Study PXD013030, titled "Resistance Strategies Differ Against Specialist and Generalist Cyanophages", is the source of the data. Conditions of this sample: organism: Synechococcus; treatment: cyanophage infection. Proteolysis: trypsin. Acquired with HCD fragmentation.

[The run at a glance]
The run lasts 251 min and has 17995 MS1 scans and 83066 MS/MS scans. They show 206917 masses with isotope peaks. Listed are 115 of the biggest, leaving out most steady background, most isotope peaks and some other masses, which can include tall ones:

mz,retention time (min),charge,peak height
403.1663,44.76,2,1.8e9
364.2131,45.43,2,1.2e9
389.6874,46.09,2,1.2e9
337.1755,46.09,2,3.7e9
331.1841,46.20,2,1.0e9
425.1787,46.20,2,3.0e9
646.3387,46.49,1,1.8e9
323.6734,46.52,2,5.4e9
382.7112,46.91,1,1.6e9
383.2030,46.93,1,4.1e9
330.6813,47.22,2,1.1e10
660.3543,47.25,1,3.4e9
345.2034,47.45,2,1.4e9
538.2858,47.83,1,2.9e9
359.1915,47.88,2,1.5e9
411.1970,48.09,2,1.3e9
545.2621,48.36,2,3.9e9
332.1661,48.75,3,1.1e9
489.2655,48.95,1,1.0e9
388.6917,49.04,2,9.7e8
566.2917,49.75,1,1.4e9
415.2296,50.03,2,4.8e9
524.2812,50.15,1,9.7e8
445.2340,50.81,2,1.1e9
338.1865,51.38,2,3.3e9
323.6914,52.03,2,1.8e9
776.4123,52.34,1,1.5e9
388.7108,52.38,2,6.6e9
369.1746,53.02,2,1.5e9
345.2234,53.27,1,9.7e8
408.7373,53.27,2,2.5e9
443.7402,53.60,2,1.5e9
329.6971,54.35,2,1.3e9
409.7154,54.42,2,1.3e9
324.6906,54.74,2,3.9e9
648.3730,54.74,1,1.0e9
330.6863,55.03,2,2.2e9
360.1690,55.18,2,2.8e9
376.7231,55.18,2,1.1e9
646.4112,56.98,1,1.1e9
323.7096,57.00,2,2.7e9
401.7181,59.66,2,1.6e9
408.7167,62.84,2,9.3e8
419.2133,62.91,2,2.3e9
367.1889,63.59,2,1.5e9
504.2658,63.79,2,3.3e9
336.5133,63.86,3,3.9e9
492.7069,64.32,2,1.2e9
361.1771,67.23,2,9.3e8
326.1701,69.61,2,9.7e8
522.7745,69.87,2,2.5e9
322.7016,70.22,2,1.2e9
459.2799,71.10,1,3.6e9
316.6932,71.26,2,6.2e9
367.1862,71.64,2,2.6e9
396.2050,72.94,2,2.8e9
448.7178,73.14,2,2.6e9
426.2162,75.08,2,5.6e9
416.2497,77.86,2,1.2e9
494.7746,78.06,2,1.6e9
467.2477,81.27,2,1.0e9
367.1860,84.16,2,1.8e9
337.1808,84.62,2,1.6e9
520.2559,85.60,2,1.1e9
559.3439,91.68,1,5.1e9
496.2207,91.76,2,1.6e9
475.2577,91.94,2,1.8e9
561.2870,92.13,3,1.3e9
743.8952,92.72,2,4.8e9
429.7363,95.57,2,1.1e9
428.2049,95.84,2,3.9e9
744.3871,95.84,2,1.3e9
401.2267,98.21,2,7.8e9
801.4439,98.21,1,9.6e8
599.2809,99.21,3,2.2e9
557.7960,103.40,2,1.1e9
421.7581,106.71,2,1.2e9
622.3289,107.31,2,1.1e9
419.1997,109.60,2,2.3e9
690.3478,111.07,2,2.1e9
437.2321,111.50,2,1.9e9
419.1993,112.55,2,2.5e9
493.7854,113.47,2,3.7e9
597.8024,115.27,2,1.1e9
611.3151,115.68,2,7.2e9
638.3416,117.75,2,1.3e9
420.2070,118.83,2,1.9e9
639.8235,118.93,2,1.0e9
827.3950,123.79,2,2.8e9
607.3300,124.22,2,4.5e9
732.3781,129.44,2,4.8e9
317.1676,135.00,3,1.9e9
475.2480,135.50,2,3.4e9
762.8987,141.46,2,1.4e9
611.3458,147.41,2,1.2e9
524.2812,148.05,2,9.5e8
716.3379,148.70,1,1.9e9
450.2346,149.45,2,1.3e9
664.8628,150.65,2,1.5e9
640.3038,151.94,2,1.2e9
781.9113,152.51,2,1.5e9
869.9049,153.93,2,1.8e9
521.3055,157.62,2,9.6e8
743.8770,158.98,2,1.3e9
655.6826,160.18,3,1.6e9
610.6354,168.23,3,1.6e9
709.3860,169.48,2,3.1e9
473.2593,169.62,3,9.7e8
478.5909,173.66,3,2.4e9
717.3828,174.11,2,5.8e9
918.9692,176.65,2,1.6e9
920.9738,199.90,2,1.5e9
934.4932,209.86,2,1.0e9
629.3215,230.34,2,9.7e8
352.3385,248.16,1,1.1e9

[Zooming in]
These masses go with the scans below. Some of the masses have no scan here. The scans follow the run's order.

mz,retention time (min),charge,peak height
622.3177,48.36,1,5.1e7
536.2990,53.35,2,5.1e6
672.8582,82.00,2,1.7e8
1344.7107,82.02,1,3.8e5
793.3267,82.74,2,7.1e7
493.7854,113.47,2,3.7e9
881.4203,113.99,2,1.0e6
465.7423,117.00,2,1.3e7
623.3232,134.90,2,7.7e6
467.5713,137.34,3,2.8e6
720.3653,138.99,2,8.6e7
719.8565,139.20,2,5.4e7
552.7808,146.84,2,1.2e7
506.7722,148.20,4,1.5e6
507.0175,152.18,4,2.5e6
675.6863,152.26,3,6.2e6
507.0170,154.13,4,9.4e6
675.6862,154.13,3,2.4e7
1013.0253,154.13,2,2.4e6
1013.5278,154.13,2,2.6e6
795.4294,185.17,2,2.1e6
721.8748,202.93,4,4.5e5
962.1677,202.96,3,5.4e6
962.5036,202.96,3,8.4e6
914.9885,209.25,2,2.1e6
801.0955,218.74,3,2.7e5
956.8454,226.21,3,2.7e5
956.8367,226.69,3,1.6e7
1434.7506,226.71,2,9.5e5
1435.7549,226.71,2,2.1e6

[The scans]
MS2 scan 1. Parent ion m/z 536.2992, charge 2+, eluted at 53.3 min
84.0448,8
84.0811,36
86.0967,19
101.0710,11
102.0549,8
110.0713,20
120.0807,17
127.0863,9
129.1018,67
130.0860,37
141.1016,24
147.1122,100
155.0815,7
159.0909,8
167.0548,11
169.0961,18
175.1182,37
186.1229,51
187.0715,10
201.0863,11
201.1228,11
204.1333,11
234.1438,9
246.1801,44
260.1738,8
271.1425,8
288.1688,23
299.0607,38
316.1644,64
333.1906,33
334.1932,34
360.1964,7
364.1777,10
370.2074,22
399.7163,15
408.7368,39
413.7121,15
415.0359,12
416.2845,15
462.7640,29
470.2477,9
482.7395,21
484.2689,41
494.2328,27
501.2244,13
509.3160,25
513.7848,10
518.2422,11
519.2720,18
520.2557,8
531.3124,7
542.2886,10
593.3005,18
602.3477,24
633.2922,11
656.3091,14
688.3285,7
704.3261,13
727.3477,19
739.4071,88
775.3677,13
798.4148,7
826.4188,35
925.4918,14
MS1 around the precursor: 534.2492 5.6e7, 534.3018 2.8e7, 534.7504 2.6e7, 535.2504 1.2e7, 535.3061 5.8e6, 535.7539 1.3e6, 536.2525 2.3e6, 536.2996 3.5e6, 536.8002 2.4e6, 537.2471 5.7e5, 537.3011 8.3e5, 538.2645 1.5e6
Likeliest peptide: FK(+57.02)HADAVVK (70%)
Ion assignments: 147.1122 is y1, 739.4071 is y7, 129.1018 is y1-H2O, 316.1644 is b2-NH3, 246.1801 is y2, 130.0860 is y1-NH3, 84.0811 is Imm-K-NH3, 826.4188 is b7, 333.1906 is b2, 462.7640 is y8 2+, 602.3477 is y6, 370.2074 is y7 2+, 110.0713 is Imm-H, 727.3477 is b6, 120.0807 is Imm-F, 416.2845 is y4, 413.7121 is b7 2+, 925.4918 is b8, 656.3091 is b5, 187.0715 is int(AD), 364.1777 is b6 2+, 470.2477 is b3, 531.3124 is y5

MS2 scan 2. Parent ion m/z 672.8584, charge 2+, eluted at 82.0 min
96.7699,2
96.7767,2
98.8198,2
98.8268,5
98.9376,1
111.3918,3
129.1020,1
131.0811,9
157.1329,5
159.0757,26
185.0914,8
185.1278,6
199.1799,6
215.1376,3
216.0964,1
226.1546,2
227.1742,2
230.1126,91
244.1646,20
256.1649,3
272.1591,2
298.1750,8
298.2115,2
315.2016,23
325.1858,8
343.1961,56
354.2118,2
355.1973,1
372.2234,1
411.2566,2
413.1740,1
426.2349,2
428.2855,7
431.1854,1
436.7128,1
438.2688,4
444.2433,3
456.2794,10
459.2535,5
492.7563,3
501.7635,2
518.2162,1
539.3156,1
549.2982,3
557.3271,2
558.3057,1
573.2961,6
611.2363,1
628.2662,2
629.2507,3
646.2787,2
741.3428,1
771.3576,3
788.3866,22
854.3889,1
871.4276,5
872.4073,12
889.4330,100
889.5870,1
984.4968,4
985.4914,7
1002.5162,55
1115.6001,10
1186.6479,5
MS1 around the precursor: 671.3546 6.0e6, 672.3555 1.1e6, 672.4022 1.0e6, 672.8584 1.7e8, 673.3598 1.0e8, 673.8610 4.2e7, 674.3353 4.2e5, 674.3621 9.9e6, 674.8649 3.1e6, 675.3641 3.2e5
Likeliest peptide: SAALITNTNSQPK (99%)
Ion assignments: 889.4330 is y8, 230.1126 is b3, 343.1961 is b4, 1002.5162 is y9, 159.0757 is b2, 315.2016 is a4, 788.3866 is y7, 244.1646 is y2, 872.4073 is y8-NH3, 1115.6001 is y10, 456.2794 is b5, 131.0811 is a2, 325.1858 is b4-H2O, 985.4914 is y9-NH3, 428.2855 is a5, 199.1799 is int(LI-CO), 185.1278 is int(AL), 573.2961 is y5, 459.2535 is y4, 871.4276 is y8-H2O, 1186.6479 is y11, 157.1329 is int(AL-CO), 438.2688 is b5-H2O, 549.2982 is y10-H2O 2+, 492.7563 is y9-H2O 2+, 256.1649 is int(AAL), 215.1376 is int(IT), 771.3576 is y7-NH3, 557.3271 is b6, 501.7635 is y9 2+, 226.1546 is y2-H2O, 298.2115 is int(ALI), 354.2118 is y3-H2O, 227.1742 is int(LI), 129.1020 is y1-H2O, 216.0964 is int(TN), 355.1973 is y3-NH3, 431.1854 is int(TNTN), 372.2234 is y3, 539.3156 is b6-H2O, 558.3057 is y10 2+

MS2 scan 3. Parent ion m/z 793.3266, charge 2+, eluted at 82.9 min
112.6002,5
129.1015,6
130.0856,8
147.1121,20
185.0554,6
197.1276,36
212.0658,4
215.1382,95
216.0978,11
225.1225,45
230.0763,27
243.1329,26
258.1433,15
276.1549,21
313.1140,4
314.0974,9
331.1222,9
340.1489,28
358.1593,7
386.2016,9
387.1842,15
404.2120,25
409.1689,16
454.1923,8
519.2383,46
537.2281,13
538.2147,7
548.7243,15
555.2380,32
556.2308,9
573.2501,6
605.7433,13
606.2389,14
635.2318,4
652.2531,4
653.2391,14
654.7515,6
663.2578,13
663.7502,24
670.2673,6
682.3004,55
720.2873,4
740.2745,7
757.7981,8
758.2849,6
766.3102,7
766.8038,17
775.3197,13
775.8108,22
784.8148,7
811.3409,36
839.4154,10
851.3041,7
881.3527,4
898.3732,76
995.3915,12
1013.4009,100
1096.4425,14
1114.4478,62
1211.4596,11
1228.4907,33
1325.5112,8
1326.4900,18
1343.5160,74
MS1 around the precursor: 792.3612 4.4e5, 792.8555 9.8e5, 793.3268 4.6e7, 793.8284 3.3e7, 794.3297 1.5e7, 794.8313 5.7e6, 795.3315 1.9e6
Likeliest peptide: ELDNTDSEYDQEK (99%)
Ion assignments: 1013.4009 is y8, 215.1382 is a2, 898.3732 is y7, 1343.5160 is y11, 1114.4478 is y9, 682.3004 is y5, 519.2383 is y4, 225.1225 is b2-H2O, 811.3409 is y6, 1228.4907 is y10, 555.2380 is b5-H2O, 340.1489 is b3-H2O, 230.0763 is int(DN), 243.1329 is b2, 404.2120 is y3, 663.7502 is y11-NH3 2+, 276.1549 is y2, 147.1121 is y1, 1326.4900 is y11-NH3, 387.1842 is y3-NH3, 548.7243 is y9-H2O 2+, 258.1433 is y2-H2O, 1096.4425 is y9-H2O, 606.2389 is y10-NH3 2+, 605.7433 is y10-H2O 2+, 663.2578 is y11-H2O 2+, 995.3915 is y8-H2O, 1211.4596 is y10-NH3, 216.0978 is int(NT), 331.1222 is int(DNT), 386.2016 is y3-H2O, 130.0856 is y1-NH3, 454.1923 is b4-H2O, 1325.5112 is y11-H2O, 784.8148 is parent-NH3 2+, 358.1593 is b3, 129.1015 is y1-H2O, 573.2501 is b5, 670.2673 is b6-H2O, 758.2849 is b7-NH3, 313.1140 is int(DNT-H2O), 720.2873 is y12-NH3 2+, 881.3527 is y7-NH3

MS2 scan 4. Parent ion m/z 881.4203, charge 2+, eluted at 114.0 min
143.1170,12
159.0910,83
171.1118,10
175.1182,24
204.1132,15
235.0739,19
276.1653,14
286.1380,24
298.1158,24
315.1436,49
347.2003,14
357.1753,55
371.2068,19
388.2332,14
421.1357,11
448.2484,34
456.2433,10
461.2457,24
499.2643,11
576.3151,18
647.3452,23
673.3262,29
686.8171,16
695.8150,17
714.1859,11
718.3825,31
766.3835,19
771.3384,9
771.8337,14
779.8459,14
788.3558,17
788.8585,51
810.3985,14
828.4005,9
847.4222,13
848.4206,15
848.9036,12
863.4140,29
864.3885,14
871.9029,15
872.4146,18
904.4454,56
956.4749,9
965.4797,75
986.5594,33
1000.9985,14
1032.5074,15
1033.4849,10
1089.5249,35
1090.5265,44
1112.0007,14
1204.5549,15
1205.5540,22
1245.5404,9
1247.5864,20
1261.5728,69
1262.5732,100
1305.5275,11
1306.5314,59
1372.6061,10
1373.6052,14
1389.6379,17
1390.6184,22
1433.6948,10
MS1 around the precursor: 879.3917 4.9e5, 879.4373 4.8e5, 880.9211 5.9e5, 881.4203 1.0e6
Likeliest peptide: LAWQGDGQGEAAQTATR selected as M+2 (98%)
Ion assignments: 1262.5732 is y13 iso1, 159.0910 is Imm-W, 1261.5728 is y13, 904.4454 is y9, 788.8585 is y15 2+ iso1, 1090.5265 is y11 iso1, 1089.5249 is y11, 448.2484 is y4, 718.3825 is y7, 175.1182 is y1, 647.3452 is y6, 1205.5540 is y12 iso1, 371.2068 is b3, 576.3151 is y5, 1389.6379 is y14, 788.3558 is y15 2+, 848.4206 is y8 iso1, 871.9029 is parent-NH3 2+, 1032.5074 is y10, 1204.5549 is y12, 1373.6052 is y14-NH3 iso1, 779.8459 is y15-NH3 2+, 347.2003 is y3, 276.1653 is y2, 847.4222 is y8, 499.2643 is b4, 1372.6061 is y14-NH3

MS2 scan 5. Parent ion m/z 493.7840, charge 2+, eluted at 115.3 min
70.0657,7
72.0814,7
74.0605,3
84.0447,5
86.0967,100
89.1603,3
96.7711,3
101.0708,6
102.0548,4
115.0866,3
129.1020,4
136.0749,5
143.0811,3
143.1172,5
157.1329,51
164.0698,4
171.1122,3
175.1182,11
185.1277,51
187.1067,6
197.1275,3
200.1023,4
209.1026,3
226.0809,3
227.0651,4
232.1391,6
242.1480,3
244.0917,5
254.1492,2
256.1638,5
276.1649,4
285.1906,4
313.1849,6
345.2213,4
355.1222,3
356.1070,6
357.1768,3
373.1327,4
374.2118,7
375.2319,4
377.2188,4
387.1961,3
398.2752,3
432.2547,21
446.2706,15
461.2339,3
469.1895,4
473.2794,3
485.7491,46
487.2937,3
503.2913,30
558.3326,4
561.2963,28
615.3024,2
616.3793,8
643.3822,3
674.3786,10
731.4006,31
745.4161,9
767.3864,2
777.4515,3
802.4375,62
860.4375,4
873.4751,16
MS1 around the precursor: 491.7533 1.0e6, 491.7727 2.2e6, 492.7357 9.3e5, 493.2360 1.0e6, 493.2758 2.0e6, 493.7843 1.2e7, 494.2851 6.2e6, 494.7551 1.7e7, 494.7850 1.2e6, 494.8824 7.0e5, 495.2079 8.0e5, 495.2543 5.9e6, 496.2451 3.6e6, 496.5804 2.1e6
Likeliest peptide: no reliable match

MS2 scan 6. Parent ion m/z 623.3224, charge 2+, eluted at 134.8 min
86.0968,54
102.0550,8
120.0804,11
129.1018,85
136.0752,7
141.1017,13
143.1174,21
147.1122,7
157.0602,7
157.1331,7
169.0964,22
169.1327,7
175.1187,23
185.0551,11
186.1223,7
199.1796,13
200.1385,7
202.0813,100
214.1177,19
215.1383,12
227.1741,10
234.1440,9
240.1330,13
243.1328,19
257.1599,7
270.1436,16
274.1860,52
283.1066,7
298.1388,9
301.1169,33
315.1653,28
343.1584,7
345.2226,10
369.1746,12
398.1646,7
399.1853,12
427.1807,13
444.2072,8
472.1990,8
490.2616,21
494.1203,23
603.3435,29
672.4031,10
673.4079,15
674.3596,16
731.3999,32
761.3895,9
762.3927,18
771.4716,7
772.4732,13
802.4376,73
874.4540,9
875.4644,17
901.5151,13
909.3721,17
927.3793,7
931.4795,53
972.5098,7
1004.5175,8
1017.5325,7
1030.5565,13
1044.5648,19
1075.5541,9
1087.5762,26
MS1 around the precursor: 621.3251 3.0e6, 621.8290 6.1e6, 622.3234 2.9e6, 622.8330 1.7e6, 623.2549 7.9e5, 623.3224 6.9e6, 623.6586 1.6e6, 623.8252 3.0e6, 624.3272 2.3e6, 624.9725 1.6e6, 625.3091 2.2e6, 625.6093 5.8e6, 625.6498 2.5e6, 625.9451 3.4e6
Likeliest peptide: SNLEAQITDVR (99%)
Ion assignments: 202.0813 is b2, 802.4376 is y7, 86.0968 is Imm-L/I, 931.4795 is y8, 274.1860 is y2, 731.3999 is y6, 603.3435 is y5, 315.1653 is b3, 175.1187 is y1, 490.2616 is y4, 243.1328 is int(LE), 1044.5648 is y9, 427.1807 is b4-NH3, 215.1383 is int(IT), 185.0551 is b2-NH3, 298.1388 is b3-NH3, 444.2072 is b4, 102.0550 is Imm-E, 257.1599 is y2-NH3

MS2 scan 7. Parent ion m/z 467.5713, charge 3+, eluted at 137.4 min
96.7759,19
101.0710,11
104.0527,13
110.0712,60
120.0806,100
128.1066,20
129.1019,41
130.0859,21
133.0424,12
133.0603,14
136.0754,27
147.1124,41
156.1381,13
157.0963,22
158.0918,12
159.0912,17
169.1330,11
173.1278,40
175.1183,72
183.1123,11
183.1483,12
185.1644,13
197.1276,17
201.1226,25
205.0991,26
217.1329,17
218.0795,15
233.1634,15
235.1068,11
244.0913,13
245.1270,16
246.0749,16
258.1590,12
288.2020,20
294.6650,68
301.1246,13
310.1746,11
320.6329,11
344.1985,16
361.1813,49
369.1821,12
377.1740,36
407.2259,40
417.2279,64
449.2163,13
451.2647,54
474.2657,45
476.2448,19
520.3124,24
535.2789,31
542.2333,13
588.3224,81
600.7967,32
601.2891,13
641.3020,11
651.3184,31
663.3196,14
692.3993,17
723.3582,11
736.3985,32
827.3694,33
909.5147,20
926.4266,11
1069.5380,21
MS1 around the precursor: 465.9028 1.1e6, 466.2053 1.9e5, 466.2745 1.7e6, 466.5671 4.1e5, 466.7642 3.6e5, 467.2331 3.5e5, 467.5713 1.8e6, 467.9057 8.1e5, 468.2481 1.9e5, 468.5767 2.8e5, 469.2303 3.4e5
Likeliest peptide: VTMC(+57.02)GK(+57.02)FLPYK (70%)
Ion assignments: 120.0806 is Imm-F, 147.1124 is y1, 129.1019 is y1-H2O, 407.2259 is y3, 173.1278 is a2, 600.7967 is y9 2+, 651.3184 is y10 2+, 535.2789 is y8 2+, 136.0754 is Imm-Y, 201.1226 is b2, 520.3124 is y4, 130.0859 is y1-NH3, 1069.5380 is y8, 909.5147 is y7, 104.0527 is Imm-M, 133.0424 is Imm-C(cam), 310.1746 is y2, 183.1123 is b2-H2O

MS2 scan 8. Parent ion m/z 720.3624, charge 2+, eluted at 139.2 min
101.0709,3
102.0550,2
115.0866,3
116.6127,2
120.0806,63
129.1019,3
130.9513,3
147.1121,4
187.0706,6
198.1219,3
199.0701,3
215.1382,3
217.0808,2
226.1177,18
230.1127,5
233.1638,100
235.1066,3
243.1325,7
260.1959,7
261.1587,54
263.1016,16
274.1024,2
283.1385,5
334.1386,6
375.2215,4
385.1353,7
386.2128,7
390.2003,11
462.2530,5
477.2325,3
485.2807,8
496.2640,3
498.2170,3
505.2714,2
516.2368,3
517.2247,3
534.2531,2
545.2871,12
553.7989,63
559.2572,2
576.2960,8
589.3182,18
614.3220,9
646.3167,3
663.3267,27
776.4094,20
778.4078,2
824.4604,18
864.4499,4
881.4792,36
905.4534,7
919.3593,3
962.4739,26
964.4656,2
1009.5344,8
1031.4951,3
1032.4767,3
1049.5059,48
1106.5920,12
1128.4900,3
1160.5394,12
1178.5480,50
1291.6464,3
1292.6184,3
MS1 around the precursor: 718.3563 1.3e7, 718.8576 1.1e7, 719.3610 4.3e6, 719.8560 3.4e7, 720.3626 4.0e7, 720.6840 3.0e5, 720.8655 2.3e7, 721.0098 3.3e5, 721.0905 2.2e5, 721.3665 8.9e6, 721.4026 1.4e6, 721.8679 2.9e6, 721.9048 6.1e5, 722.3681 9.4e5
Likeliest peptide: FLESGELSNSDLK selected as M+1 (90%)
Ion assignments: 233.1638 is a2, 120.0806 is Imm-F, 261.1587 is b2, 1178.5480 is y11, 1049.5059 is y10, 663.3267 is y6, 962.4739 is y9, 776.4094 is y7, 1160.5394 is y11-H2O, 390.2003 is b3, 576.2960 is y5, 905.4534 is y8, 260.1959 is y2, 243.1325 is int(LE), 187.0706 is int(GE), 462.2530 is y4, 147.1121 is y1, 375.2215 is y3, 215.1382 is int(LE-CO), 477.2325 is b4, 199.0701 is int(ES-H2O), 1031.4951 is y10-H2O, 1032.4767 is y10-NH3, 646.3167 is y12 2+, 129.1019 is y1-H2O, 274.1024 is int(ESG), 217.0808 is int(ES), 534.2531 is b5, 102.0550 is Imm-E

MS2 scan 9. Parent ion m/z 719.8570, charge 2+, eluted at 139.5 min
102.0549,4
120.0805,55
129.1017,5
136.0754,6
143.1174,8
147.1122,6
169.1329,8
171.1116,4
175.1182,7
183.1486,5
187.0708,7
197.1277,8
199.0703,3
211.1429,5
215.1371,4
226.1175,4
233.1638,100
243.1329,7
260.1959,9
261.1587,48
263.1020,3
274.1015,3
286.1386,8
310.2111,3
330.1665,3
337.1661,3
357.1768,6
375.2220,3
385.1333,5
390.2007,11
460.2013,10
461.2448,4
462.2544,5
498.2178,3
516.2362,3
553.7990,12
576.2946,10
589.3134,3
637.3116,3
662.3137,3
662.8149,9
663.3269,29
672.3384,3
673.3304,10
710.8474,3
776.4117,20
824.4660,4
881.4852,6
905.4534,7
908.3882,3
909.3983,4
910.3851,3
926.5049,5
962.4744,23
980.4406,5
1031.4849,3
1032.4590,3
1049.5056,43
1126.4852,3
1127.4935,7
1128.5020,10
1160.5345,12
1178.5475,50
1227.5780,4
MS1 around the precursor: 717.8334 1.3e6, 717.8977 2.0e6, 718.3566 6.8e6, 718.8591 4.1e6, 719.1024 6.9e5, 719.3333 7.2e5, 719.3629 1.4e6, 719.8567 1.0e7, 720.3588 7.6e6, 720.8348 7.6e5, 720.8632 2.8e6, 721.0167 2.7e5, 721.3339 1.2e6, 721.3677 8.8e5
Likeliest peptide: FLESGELSNSDLK (99%)
Ion assignments: 233.1638 is a2, 120.0805 is Imm-F, 1178.5475 is y11, 261.1587 is b2, 1049.5056 is y10, 663.3269 is y6, 962.4744 is y9, 776.4117 is y7, 1160.5345 is y11-H2O, 390.2007 is b3, 576.2946 is y5, 260.1959 is y2, 187.0708 is int(GE), 905.4534 is y8, 243.1329 is int(LE), 147.1122 is y1, 462.2544 is y4, 129.1017 is y1-H2O, 215.1371 is int(LE-CO), 102.0549 is Imm-E, 710.8474 is parent-H2O 2+, 375.2220 is y3, 274.1015 is int(ESG), 330.1665 is int(LES), 637.3116 is y12-H2O 2+

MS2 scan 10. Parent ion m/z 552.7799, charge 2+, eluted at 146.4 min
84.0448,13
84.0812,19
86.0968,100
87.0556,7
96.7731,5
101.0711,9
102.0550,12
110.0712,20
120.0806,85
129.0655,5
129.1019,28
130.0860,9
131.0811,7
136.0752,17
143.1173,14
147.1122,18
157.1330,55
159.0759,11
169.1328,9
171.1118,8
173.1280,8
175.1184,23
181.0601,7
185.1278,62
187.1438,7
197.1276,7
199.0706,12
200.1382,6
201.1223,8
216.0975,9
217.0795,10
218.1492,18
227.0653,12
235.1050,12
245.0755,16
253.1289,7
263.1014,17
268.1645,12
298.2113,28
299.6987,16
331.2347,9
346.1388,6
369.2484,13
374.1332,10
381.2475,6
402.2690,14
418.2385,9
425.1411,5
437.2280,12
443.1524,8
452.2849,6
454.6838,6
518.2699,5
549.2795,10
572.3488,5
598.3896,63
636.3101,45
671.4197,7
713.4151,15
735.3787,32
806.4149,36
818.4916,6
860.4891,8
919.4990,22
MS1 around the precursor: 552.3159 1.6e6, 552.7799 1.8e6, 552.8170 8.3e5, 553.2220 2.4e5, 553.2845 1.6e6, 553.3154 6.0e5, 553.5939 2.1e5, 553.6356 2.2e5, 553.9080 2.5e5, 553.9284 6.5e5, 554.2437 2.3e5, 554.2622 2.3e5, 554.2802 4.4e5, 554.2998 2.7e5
Likeliest peptide: EDFDPVAIAK (99%)
Ion assignments: 86.0968 is Imm-L/I, 120.0806 is Imm-F, 598.3896 is y6, 129.1019 is y1-H2O, 84.0812 is Imm-K-NH3, 147.1122 is y1, 218.1492 is y2, 245.0755 is b2, 299.6987 is y6 2+, 713.4151 is y7, 402.2690 is y4, 84.0448 is Imm-E-H2O, 102.0550 is a1, 227.0653 is b2-H2O, 268.1645 is int(PVA), 217.0795 is a2, 374.1332 is b3-H2O, 130.0860 is y1-NH3, 331.2347 is y3, 201.1223 is y2-NH3, 860.4891 is y8, 200.1382 is y2-H2O, 381.2475 is int(PVAI), 452.2849 is int(PVAIA)

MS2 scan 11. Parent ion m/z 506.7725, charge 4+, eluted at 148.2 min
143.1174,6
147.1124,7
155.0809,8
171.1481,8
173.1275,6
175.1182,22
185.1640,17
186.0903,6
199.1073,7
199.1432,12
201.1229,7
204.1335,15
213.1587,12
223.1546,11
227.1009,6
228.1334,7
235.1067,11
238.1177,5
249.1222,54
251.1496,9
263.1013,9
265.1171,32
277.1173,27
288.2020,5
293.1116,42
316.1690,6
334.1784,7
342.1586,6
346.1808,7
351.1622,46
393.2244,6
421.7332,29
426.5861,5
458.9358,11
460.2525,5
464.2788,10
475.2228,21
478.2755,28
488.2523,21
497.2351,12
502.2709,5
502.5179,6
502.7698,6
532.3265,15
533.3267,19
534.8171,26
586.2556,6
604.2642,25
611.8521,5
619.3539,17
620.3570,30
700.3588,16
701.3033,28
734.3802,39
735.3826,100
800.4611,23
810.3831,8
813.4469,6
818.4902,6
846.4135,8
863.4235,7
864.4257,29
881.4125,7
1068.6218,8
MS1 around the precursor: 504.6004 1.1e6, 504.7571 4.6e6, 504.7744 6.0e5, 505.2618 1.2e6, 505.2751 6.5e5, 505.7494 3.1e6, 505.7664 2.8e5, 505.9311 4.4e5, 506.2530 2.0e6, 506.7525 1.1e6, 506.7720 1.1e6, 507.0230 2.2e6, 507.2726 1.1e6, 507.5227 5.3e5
Likeliest peptide: HILNLGHGILPGTPEENGR (99%)
Ion assignments: 351.1622 is y6 2+, 421.7332 is b8 2+, 478.2755 is b4, 534.8171 is b10 2+, 604.2642 is y5, 175.1182 is y1, 475.2228 is y4, 223.1546 is a2, 251.1496 is b2, 1068.6218 is b10, 346.1808 is y3, 502.7698 is parent-NH3 4+ iso1, 502.5179 is parent-NH3 4+, 586.2556 is y5-H2O, 393.2244 is b7 2+, 342.1586 is y6-H2O 2+, 238.1177 is y4 2+, 611.8521 is b12 2+, 502.2709 is parent-H2O 4+

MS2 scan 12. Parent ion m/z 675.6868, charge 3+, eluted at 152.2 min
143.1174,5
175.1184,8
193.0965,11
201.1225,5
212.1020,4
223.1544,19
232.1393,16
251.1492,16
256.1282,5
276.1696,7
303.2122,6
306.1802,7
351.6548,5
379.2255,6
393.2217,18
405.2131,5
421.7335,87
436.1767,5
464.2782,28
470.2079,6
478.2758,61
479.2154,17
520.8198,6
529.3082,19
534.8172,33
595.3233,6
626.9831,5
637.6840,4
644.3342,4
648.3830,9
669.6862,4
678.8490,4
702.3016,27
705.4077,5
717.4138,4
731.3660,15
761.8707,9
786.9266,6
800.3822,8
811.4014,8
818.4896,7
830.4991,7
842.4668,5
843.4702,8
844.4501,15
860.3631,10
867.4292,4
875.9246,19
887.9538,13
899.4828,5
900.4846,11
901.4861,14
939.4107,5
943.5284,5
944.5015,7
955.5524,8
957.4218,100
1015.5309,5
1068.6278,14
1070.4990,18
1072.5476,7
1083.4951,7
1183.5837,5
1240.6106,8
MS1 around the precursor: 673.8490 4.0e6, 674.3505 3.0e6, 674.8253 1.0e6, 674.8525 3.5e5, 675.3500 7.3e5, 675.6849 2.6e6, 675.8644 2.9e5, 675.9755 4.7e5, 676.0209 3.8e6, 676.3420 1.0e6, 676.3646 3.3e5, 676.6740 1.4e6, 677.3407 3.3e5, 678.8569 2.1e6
Against scan 11, this peptide measures about 0.98 Da heavier. Recurring here: that scan's b2, b4, b7 2+, b8 2+, b10, b10 2+ and y1. Shifted by that mass, divided by the ion's charge: that scan's y6 2+ to 351.6548.
Likeliest peptide: HILNLGHGILPGTPEEN(+0.98)GR (95%)
Ion assignments: 957.4218 is y9, 421.7335 is b8 2+, 478.2758 is b4, 534.8172 is b10 2+, 702.3016 is y6, 223.1544 is a2, 393.2217 is b7 2+, 1070.4990 is y10, 479.2154 is y9 2+, 251.1492 is b2, 232.1393 is y2, 1068.6278 is b10, 887.9538 is y17 2+, 860.3631 is y8, 648.3830 is b6, 175.1184 is y1, 1240.6106 is y12, 944.5015 is y18 2+, 470.2079 is y9-H2O 2+, 1183.5837 is y11, 256.1282 is int(PGT), 351.6548 is y6 2+, 842.4668 is b8, 939.4107 is y9-H2O, 669.6862 is parent-H2O 3+

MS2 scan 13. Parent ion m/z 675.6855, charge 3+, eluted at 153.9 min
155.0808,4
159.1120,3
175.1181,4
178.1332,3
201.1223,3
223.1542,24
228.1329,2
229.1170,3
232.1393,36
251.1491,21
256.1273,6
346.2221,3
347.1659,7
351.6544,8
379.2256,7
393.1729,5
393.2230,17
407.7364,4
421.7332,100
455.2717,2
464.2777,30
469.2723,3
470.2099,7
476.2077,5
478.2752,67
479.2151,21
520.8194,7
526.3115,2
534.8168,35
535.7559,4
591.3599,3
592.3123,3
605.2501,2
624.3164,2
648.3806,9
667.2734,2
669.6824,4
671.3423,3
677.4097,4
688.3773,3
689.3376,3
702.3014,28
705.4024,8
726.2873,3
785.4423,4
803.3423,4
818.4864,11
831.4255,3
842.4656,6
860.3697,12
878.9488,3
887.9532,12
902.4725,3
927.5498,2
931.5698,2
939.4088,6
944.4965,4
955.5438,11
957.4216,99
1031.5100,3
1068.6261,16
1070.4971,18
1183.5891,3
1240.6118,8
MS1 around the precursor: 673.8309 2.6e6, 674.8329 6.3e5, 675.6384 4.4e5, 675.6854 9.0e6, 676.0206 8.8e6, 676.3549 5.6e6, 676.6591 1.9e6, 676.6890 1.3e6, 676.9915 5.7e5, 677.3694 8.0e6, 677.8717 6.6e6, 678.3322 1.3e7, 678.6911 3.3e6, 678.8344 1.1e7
The same precursor as scan 12, but 2 min later. Recurring here: scan 12's y8, y9, y9 2+, y10, y11, y12, y17 2+ and y18 2+.
Likeliest peptide: HILNLGHGILPGTPEEN(+0.98)GR (99%)
Ion assignments: 421.7332 is b8 2+, 957.4216 is y9, 478.2752 is b4, 232.1393 is y2, 534.8168 is b10 2+, 702.3014 is y6, 223.1542 is a2, 251.1491 is b2, 479.2151 is y9 2+, 1070.4971 is y10, 393.2230 is b7 2+, 1068.6261 is b10, 887.9532 is y17 2+, 860.3697 is y8, 955.5438 is b9, 648.3806 is b6, 351.6544 is y6 2+, 1240.6118 is y12, 470.2099 is y9-H2O 2+, 347.1659 is y3, 256.1273 is int(PGT), 842.4656 is b8, 939.4088 is y9-H2O, 476.2077 is y4, 393.1729 is y7-H2O 2+, 535.7559 is y10 2+, 669.6824 is parent-H2O 3+, 175.1181 is y1, 155.0808 is int(PG), 944.4965 is y18 2+, 785.4423 is b7, 803.3423 is y7, 591.3599 is b5, 689.3376 is y13 2+, 1183.5891 is y11, 469.2723 is b9-H2O 2+, 878.9488 is y17-H2O 2+, 346.2221 is b3-H2O, 605.2501 is y5, 228.1329 is int(LN), 927.5498 is a9

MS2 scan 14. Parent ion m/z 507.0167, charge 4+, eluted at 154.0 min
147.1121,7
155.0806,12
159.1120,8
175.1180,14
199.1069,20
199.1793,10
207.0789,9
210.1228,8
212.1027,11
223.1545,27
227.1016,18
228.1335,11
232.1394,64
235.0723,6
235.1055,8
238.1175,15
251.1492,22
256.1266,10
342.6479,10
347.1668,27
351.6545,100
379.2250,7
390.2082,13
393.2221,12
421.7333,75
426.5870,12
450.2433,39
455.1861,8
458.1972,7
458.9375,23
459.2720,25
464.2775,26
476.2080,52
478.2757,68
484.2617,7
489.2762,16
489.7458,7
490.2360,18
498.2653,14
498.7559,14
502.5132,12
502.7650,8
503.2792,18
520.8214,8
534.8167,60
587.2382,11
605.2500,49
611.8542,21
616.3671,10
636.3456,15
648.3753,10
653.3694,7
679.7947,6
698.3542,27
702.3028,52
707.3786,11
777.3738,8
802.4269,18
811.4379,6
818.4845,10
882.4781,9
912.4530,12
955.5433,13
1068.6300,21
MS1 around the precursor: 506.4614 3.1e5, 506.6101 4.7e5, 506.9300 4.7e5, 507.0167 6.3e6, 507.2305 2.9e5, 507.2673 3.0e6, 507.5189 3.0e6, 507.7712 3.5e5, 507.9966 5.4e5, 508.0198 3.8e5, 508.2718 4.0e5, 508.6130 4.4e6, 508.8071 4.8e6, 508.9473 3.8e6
The same neutral mass as scan 12, at another charge, but 2 min later. Shared peaks include scan 12's b7 2+, b8 2+, b10, b10 2+, y1, y2, y6 and y6 2+.
Likeliest peptide: HILNLGHGILPGTPEEN(+0.98)GR (99%)
Ion assignments: 351.6545 is y6 2+, 421.7333 is b8 2+, 478.2757 is b4, 232.1394 is y2, 534.8167 is b10 2+, 702.3028 is y6, 476.2080 is y4, 605.2500 is y5, 347.1668 is y3, 223.1545 is a2, 251.1492 is b2, 1068.6300 is b10, 611.8542 is b12 2+, 199.1069 is int(TP), 227.1016 is int(PE), 238.1175 is int(PGT-H2O), 175.1180 is y1, 955.5433 is b9, 393.2221 is b7 2+, 502.5132 is parent-H2O 4+, 155.0806 is int(PG), 587.2382 is y5-H2O, 228.1335 is int(LN), 256.1266 is int(PGT), 648.3753 is b6, 342.6479 is y6-H2O 2+, 502.7650 is parent-NH3 4+, 458.1972 is y4-H2O, 653.3694 is b13-H2O 2+

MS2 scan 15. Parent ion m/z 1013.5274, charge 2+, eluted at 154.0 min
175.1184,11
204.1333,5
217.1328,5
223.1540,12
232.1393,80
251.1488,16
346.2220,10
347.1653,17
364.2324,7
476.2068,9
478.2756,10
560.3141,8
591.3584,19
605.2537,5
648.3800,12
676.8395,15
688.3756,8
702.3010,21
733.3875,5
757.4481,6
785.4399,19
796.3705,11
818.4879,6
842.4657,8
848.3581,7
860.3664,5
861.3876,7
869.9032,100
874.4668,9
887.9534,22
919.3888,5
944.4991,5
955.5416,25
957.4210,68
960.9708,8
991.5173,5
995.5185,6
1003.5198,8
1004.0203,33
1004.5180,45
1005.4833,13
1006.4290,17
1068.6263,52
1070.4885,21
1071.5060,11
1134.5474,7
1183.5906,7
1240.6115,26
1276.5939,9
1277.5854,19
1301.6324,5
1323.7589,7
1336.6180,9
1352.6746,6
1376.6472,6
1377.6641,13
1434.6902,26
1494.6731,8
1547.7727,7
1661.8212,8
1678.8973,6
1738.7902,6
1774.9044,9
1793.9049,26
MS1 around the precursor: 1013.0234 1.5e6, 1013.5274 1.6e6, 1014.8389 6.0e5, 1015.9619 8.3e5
Likeliest peptide: HILNLGHGILPGTPEEN(+0.98)GR selected as M+1 (90%)
Ion assignments: 232.1393 is y2, 957.4210 is y9, 1068.6263 is b10, 1004.5180 is parent-NH3 2+, 1004.0203 is parent-H2O 2+, 1793.9049 is b17, 1240.6115 is y12, 1434.6902 is y14, 955.5416 is b9, 887.9534 is y17 2+, 702.3010 is y6, 785.4399 is b7, 591.3584 is b5, 347.1653 is y3, 251.1488 is b2, 1377.6641 is y13, 648.3800 is b6, 223.1540 is a2, 175.1184 is y1, 478.2756 is b4, 346.2220 is b3-H2O, 1774.9044 is y17, 476.2068 is y4, 1661.8212 is y16, 842.4657 is b8, 1547.7727 is y15, 364.2324 is b3, 1183.5906 is y11, 1323.7589 is b13, 757.4481 is a7, 1678.8973 is b16, 605.2537 is y5, 944.4991 is y18 2+, 860.3664 is y8

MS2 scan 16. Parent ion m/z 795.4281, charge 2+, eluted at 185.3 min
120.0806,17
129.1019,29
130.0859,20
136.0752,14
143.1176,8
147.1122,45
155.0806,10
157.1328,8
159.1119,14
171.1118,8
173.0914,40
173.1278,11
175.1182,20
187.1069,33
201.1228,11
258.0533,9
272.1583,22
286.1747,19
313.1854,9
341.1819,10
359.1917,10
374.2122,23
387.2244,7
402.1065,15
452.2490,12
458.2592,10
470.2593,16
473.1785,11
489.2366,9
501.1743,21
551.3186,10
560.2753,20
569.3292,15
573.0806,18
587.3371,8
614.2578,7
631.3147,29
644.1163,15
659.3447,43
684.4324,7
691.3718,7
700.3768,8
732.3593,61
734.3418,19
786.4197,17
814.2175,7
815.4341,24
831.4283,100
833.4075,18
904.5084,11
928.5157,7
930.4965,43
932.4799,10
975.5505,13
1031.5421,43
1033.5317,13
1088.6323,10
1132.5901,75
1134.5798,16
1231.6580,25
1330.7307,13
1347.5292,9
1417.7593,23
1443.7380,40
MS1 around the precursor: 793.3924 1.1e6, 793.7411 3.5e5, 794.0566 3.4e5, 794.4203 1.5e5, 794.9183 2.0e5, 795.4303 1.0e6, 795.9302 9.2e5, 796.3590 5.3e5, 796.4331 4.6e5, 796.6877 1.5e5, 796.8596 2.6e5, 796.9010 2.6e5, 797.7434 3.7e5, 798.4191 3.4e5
Likeliest peptide: (+42.01)-KSTVTTVIASADAAGR (60%); alternatively K(+42.01)STVTTVIASADAAGR (35%)
Ion assignments (top candidate): 831.4283 is y9, 1132.5901 is y12, 1031.5421 is y11, 930.4965 is y10, 1231.6580 is y13, 374.2122 is y4, 272.1583 is int(IAS), 560.2753 is y6, 175.1182 is y1, 786.4197 is parent-H2O 2+, 341.1819 is b3-H2O, 359.1917 is b3, 458.2592 is b4, 489.2366 is y5, 143.1176 is a1, 171.1118 is b1

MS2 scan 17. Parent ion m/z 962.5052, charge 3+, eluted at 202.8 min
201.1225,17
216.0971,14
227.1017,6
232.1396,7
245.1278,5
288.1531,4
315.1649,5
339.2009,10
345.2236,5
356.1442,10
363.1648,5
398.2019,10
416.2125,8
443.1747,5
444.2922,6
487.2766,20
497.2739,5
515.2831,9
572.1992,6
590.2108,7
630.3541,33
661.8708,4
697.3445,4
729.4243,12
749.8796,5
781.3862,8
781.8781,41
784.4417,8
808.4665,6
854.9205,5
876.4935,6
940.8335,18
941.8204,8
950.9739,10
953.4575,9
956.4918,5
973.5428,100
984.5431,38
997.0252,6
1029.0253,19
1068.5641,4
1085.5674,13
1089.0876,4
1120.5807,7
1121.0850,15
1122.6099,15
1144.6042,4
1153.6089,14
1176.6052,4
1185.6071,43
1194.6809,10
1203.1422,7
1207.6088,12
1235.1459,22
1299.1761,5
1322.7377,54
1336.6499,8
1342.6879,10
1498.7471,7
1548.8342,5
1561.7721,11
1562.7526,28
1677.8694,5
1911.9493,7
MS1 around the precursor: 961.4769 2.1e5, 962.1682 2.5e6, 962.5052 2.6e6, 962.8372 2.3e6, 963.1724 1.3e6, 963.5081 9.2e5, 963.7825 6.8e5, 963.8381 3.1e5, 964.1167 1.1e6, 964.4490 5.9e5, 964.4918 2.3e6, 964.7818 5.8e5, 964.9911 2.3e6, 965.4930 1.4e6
Likeliest peptide: SLSQVEALRPLQPEESM(+15.99)PFVGEVLGR selected as M+1 (99%)
Ion assignments: 973.5428 is y9, 1322.7377 is b12, 1185.6071 is y21 2+, 781.8781 is y14 2+, 984.5431 is b9, 630.3541 is y6, 1562.7526 is y14, 1235.1459 is y22 2+, 487.2766 is y9 2+, 1029.0253 is y18 2+, 940.8335 is parent-CH4SO 3+, 201.1225 is b2, 1121.0850 is y20 2+, 1153.6089 is y21-CH4SO 2+, 216.0971 is int(SQ), 1085.5674 is y19 2+, 729.4243 is y7, 1207.6088 is y11, 1342.6879 is y24 2+, 1194.6809 is b11, 356.1442 is int(PEE), 398.2019 is b4-H2O, 950.9739 is y17 2+, 339.2009 is int(PLQ), 515.2831 is b5, 416.2125 is b4, 1336.6499 is y12, 590.2108 is int(PEESM(+15.99)), 1120.5807 is y10, 1911.9493 is b17, 1203.1422 is y22-CH4SO 2+, 232.1396 is y2, 1498.7471 is y14-CH4SO, 444.2922 is y4, 997.0252 is y18-CH4SO 2+, 876.4935 is y8, 227.1017 is int(PE), 443.1747 is int(PEES), 497.2739 is b5-H2O, 315.1649 is int(SQV), 345.2236 is y3, 245.1278 is int(PF), 1677.8694 is b15, 1299.1761 is y23 2+, 749.8796 is y14-CH4SO 2+, 1548.8342 is b14, 1089.0876 is y20-CH4SO 2+, 1176.6052 is y21-H2O 2+, 288.1531 is b3, 661.8708 is b12 2+, 697.3445 is b7-H2O

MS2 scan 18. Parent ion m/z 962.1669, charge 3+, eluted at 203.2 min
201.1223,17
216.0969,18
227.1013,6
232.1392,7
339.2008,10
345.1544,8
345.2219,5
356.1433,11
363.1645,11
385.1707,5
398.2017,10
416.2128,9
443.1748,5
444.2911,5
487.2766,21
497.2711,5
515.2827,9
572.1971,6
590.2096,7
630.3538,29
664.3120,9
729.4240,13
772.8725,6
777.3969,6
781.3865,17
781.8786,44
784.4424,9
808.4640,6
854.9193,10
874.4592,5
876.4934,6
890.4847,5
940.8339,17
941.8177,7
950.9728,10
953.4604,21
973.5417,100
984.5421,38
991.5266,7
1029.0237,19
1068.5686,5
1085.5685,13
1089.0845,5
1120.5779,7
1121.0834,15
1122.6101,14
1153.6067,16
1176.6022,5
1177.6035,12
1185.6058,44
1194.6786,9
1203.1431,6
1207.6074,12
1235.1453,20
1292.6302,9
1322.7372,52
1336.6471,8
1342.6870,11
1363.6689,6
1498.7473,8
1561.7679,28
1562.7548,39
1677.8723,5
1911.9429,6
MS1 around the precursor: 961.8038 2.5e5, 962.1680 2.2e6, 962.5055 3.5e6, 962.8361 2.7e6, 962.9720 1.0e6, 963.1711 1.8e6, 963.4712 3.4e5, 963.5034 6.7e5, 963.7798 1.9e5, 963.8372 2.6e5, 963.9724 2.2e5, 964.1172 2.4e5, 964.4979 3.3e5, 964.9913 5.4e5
Likeliest peptide: SLSQVEALRPLQPEESM(+15.99)PFVGEVLGR (99%)
Ion assignments: 973.5417 is y9, 1322.7372 is b12, 781.8786 is y14 2+, 1185.6058 is y21 2+, 1562.7548 is y14, 984.5421 is b9, 630.3538 is y6, 487.2766 is y9 2+, 1235.1453 is y22 2+, 1029.0237 is y18 2+, 216.0969 is int(SQ), 201.1223 is b2, 940.8339 is parent-CH4SO 3+, 1153.6067 is y21-CH4SO 2+, 1121.0834 is y20 2+, 729.4240 is y7, 1085.5685 is y19 2+, 1207.6074 is y11, 1342.6870 is y24 2+, 356.1433 is int(PEE), 950.9728 is y17 2+, 398.2017 is b4-H2O, 339.2008 is int(PLQ), 416.2128 is b4, 515.2827 is b5, 1194.6786 is b11, 1498.7473 is y14-CH4SO, 1336.6471 is y12, 590.2096 is int(PEESM(+15.99)), 1120.5779 is y10, 232.1392 is y2, 1203.1431 is y22-CH4SO 2+, 876.4934 is y8, 1911.9429 is b17, 772.8725 is y14-H2O 2+, 227.1013 is int(PE), 444.2911 is y4, 1176.6022 is y21-H2O 2+, 497.2711 is b5-H2O, 443.1748 is int(PEES), 345.2219 is y3, 1089.0845 is y20-CH4SO 2+, 1677.8723 is b15

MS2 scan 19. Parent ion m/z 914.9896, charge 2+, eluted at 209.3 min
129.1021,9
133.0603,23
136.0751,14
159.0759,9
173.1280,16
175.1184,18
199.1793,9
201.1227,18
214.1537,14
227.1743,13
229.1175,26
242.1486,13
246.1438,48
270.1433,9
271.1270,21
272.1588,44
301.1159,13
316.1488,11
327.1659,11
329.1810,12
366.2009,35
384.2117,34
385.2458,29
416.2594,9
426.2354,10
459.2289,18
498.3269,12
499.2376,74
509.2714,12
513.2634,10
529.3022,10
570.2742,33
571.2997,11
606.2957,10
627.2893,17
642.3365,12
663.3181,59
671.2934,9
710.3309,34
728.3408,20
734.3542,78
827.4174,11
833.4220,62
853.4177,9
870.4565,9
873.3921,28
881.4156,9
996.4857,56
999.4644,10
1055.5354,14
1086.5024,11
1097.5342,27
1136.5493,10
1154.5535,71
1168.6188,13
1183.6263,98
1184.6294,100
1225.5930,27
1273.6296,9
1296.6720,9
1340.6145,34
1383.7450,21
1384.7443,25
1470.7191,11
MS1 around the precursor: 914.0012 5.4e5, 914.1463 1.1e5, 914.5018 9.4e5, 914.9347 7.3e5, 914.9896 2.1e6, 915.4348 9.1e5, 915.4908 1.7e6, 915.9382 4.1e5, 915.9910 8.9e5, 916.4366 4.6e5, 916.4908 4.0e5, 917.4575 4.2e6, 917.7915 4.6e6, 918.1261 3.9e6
Likeliest peptide: unidentified

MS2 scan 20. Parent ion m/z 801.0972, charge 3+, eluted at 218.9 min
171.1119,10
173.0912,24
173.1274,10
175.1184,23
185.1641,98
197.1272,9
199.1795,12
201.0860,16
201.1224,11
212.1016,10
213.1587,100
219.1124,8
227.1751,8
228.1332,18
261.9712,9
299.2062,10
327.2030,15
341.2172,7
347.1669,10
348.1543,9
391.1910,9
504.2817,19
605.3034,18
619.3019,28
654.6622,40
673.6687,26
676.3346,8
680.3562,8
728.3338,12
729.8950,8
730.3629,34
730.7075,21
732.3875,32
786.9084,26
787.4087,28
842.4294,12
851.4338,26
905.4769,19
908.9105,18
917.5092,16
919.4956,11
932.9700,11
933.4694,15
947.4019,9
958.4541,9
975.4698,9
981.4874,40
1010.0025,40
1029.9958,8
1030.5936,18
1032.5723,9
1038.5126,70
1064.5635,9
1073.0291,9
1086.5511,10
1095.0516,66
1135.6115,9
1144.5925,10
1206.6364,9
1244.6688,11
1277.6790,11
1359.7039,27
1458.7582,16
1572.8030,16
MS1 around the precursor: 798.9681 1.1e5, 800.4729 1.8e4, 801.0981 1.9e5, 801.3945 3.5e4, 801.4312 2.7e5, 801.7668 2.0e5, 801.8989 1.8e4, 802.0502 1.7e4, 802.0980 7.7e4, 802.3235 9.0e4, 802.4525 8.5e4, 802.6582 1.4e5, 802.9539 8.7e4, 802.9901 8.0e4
Likeliest peptide: IVLGGPYENVDDVLK(+57.02)LDLSER (90%)
Ion assignments: 213.1587 is b2, 185.1641 is a2, 1038.5126 is y18 2+, 1095.0516 is y19 2+, 981.4874 is y16 2+, 1010.0025 is y17 2+, 732.3875 is y6, 787.4087 is y13 2+ iso1, 619.3019 is y5, 1359.7039 is y11, 786.9084 is y13 2+, 851.4338 is y14 2+, 175.1184 is y1, 504.2817 is y4, 1030.5936 is y8, 228.1332 is int(LGG), 1572.8030 is y13, 917.5092 is y7, 1458.7582 is y12, 327.2030 is int(VLGG), 933.4694 is y15 2+ iso1, 842.4294 is y14-H2O 2+, 932.9700 is y15 2+, 201.1224 is int(LS), 1244.6688 is y10, 171.1119 is int(LG), 299.2062 is int(LK(+57.02)), 1144.5925 is y20 2+, 1086.5511 is y19-NH3 2+, 212.1016 is int(GGP), 173.1274 is int(LS-CO), 391.1910 is y3, 1029.9958 is y18-NH3 2+, 729.8950 is y12 2+, 680.3562 is y11 2+

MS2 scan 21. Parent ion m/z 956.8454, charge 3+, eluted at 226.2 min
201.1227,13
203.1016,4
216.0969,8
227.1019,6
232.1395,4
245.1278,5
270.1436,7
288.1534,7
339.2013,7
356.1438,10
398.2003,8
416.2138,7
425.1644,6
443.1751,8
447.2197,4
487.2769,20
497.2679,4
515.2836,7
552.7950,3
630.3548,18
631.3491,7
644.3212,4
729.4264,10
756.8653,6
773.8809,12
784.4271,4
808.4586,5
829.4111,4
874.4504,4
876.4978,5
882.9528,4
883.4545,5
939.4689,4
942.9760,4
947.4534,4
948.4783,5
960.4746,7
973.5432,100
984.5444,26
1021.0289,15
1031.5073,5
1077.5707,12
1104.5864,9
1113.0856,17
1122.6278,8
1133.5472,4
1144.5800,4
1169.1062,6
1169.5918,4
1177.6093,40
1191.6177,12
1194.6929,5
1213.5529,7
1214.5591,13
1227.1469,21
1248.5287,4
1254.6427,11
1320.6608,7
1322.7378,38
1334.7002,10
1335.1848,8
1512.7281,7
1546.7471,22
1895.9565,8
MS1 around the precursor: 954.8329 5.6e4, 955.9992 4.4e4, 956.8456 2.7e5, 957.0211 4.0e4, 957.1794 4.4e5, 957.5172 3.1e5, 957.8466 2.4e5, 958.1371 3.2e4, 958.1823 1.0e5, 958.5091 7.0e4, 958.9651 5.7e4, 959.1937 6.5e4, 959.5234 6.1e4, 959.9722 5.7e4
Relative to scan 18, the neutral mass is about 15.96 Da lighter. The peaks in common include that scan's b11, b12, y2, y6, y7, y8, y9 and y9 2+. Shifted by that mass, divided by the ion's charge: scan 18's b17 to 1895.9565, y11 to 1191.6177, y12 to 1320.6608, y14 2+ to 773.8809, y17 2+ to 942.9760.
Likeliest peptide: SLSQVEALRPLQPEESMPFVGEVLGR (90%)
Ion assignments: 973.5432 is y9, 1177.6093 is y21 2+, 1322.7378 is b12, 984.5444 is b9, 1546.7471 is y14, 1227.1469 is y22 2+, 487.2769 is y9 2+, 630.3548 is y6, 1113.0856 is y20 2+, 1021.0289 is y18 2+, 201.1227 is b2, 773.8809 is y14 2+, 1077.5707 is y19 2+, 1191.6177 is y11, 1334.7002 is y24 2+, 356.1438 is int(PEE), 729.4264 is y7, 1104.5864 is y10, 216.0969 is int(SQ), 443.1751 is int(PEES), 398.2003 is b4-H2O, 1895.9565 is b17, 515.2836 is b5, 416.2138 is b4, 339.2013 is int(PLQ), 270.1436 is b3-H2O, 1320.6608 is y12, 288.1534 is b3, 227.1019 is int(PE), 1169.1062 is y21-NH3 2+, 883.4545 is b16 2+ iso1, 876.4978 is y8, 1194.6929 is b11, 948.4783 is b17 2+, 245.1278 is int(PF), 939.4689 is b17-H2O 2+, 232.1395 is y2, 942.9760 is y17 2+, 874.4504 is b16-NH3 2+, 497.2679 is b5-H2O, 882.9528 is b16 2+, 644.3212 is b6, 552.7950 is y10 2+

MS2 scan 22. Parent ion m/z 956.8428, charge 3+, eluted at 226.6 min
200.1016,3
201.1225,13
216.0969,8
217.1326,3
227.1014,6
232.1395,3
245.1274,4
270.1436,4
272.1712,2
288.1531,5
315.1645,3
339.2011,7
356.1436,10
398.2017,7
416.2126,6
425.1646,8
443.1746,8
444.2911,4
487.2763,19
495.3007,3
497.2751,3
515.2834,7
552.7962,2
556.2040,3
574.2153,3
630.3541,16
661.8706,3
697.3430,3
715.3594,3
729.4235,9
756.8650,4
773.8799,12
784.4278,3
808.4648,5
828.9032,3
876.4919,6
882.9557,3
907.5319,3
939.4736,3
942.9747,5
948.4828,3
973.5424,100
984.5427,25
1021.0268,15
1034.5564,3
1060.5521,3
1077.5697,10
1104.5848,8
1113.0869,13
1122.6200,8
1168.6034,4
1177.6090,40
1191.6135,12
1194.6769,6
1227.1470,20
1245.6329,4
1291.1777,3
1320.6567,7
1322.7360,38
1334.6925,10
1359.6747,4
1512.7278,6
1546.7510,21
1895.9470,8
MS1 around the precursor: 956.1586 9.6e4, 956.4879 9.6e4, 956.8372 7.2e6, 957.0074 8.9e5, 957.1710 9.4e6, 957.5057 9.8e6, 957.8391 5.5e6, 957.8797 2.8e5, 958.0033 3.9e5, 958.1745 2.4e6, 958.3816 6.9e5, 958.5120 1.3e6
The same precursor as scan 21 and at about the same time. The peaks in common include that scan's y14 2+, y17 2+, y18 2+, y19 2+, y20 2+, y21 2+, y22 2+ and y24 2+.
Likeliest peptide: SLSQVEALRPLQPEESMPFVGEVLGR (90%)
Ion assignments: 973.5424 is y9, 1177.6090 is y21 2+, 1322.7360 is b12, 984.5427 is b9, 1546.7510 is y14, 1227.1470 is y22 2+, 487.2763 is y9 2+, 630.3541 is y6, 1021.0268 is y18 2+, 1113.0869 is y20 2+, 201.1225 is b2, 773.8799 is y14 2+, 1191.6135 is y11, 1077.5697 is y19 2+, 356.1436 is int(PEE), 1334.6925 is y24 2+, 729.4235 is y7, 1895.9470 is b17, 1104.5848 is y10, 216.0969 is int(SQ), 443.1746 is int(PEES), 339.2011 is int(PLQ), 515.2834 is b5, 1320.6567 is y12, 398.2017 is b4-H2O, 227.1014 is int(PE), 1194.6769 is b11, 876.4919 is y8, 416.2126 is b4, 942.9747 is y17 2+, 288.1531 is b3, 245.1274 is int(PF), 270.1436 is b3-H2O, 1168.6034 is y21-H2O 2+, 444.2911 is y4, 1291.1777 is y23 2+, 497.2751 is b5-H2O, 232.1395 is y2, 217.1326 is int(PF-CO), 661.8706 is b12 2+, 828.9032 is y15-H2O 2+, 574.2153 is int(PEESM), 882.9557 is b16 2+, 939.4736 is b17-H2O 2+, 948.4828 is b17 2+, 697.3430 is b7-H2O, 715.3594 is b7, 495.3007 is int(RPLQ), 315.1645 is int(SQV), 552.7962 is y10 2+

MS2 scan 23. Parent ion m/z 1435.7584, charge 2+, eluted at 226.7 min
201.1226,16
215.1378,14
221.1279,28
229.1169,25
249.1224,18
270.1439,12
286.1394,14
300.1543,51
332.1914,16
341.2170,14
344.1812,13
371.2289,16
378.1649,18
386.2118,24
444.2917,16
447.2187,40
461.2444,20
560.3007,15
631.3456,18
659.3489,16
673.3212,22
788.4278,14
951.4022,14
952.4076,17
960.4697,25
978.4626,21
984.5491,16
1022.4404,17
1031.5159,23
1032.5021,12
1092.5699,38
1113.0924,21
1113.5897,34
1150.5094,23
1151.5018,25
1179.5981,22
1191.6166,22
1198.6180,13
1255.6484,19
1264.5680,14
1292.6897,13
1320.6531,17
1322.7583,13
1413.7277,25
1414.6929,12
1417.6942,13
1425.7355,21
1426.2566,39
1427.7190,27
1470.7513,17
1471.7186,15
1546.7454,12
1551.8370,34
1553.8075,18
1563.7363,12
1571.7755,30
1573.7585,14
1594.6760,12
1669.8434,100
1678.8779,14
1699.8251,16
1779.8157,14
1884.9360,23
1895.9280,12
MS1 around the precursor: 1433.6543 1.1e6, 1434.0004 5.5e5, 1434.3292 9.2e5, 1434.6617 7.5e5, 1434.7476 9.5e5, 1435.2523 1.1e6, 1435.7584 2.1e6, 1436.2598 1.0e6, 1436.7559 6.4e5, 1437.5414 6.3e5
Likeliest peptide: SLSQVEALRPLQPEESMPFVGEVLGR selected as M+2 (90%)
Ion assignments: 1426.2566 is parent-NH3 2+, 1113.5897 is y20 2+ iso1, 1884.9360 is y17, 1191.6166 is y11, 1425.7355 is parent-H2O 2+, 1113.0924 is y20 2+, 1320.6531 is y12, 201.1226 is b2, 984.5491 is b9, 444.2917 is y4, 1322.7583 is b12, 270.1439 is b3-H2O, 1546.7454 is y14, 1895.9280 is b17

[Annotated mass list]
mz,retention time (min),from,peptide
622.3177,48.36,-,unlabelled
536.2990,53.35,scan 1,FK(+57.02)HADAVVK (uncertain)
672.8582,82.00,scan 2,SAALITNTNSQPK
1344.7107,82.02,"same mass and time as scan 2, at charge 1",SAALITNTNSQPK
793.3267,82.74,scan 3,ELDNTDSEYDQEK
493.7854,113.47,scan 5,unlabelled
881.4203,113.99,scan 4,LAWQGDGQGEAAQTATR selected as M+2
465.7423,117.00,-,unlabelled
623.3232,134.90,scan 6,SNLEAQITDVR
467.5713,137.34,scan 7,VTMC(+57.02)GK(+57.02)FLPYK (uncertain)
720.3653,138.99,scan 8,FLESGELSNSDLK selected as M+1
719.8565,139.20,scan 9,FLESGELSNSDLK
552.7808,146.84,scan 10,EDFDPVAIAK
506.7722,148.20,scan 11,HILNLGHGILPGTPEENGR
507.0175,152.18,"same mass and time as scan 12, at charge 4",HILNLGHGILPGTPEEN(+0.98)GR
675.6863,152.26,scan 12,HILNLGHGILPGTPEEN(+0.98)GR
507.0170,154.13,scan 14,HILNLGHGILPGTPEEN(+0.98)GR
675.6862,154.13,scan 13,HILNLGHGILPGTPEEN(+0.98)GR
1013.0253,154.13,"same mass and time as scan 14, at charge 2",HILNLGHGILPGTPEEN(+0.98)GR
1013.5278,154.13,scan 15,HILNLGHGILPGTPEEN(+0.98)GR selected as M+1
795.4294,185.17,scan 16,(+42.01)-KSTVTTVIASADAAGR (site uncertain)
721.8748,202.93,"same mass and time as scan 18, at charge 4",SLSQVEALRPLQPEESM(+15.99)PFVGEVLGR
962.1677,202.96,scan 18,SLSQVEALRPLQPEESM(+15.99)PFVGEVLGR
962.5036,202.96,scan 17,SLSQVEALRPLQPEESM(+15.99)PFVGEVLGR selected as M+1
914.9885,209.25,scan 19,unlabelled
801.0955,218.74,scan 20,IVLGGPYENVDDVLK(+57.02)LDLSER
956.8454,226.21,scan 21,SLSQVEALRPLQPEESMPFVGEVLGR
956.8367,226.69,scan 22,SLSQVEALRPLQPEESMPFVGEVLGR
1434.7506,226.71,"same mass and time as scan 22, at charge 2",SLSQVEALRPLQPEESMPFVGEVLGR
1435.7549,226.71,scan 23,SLSQVEALRPLQPEESMPFVGEVLGR selected as M+2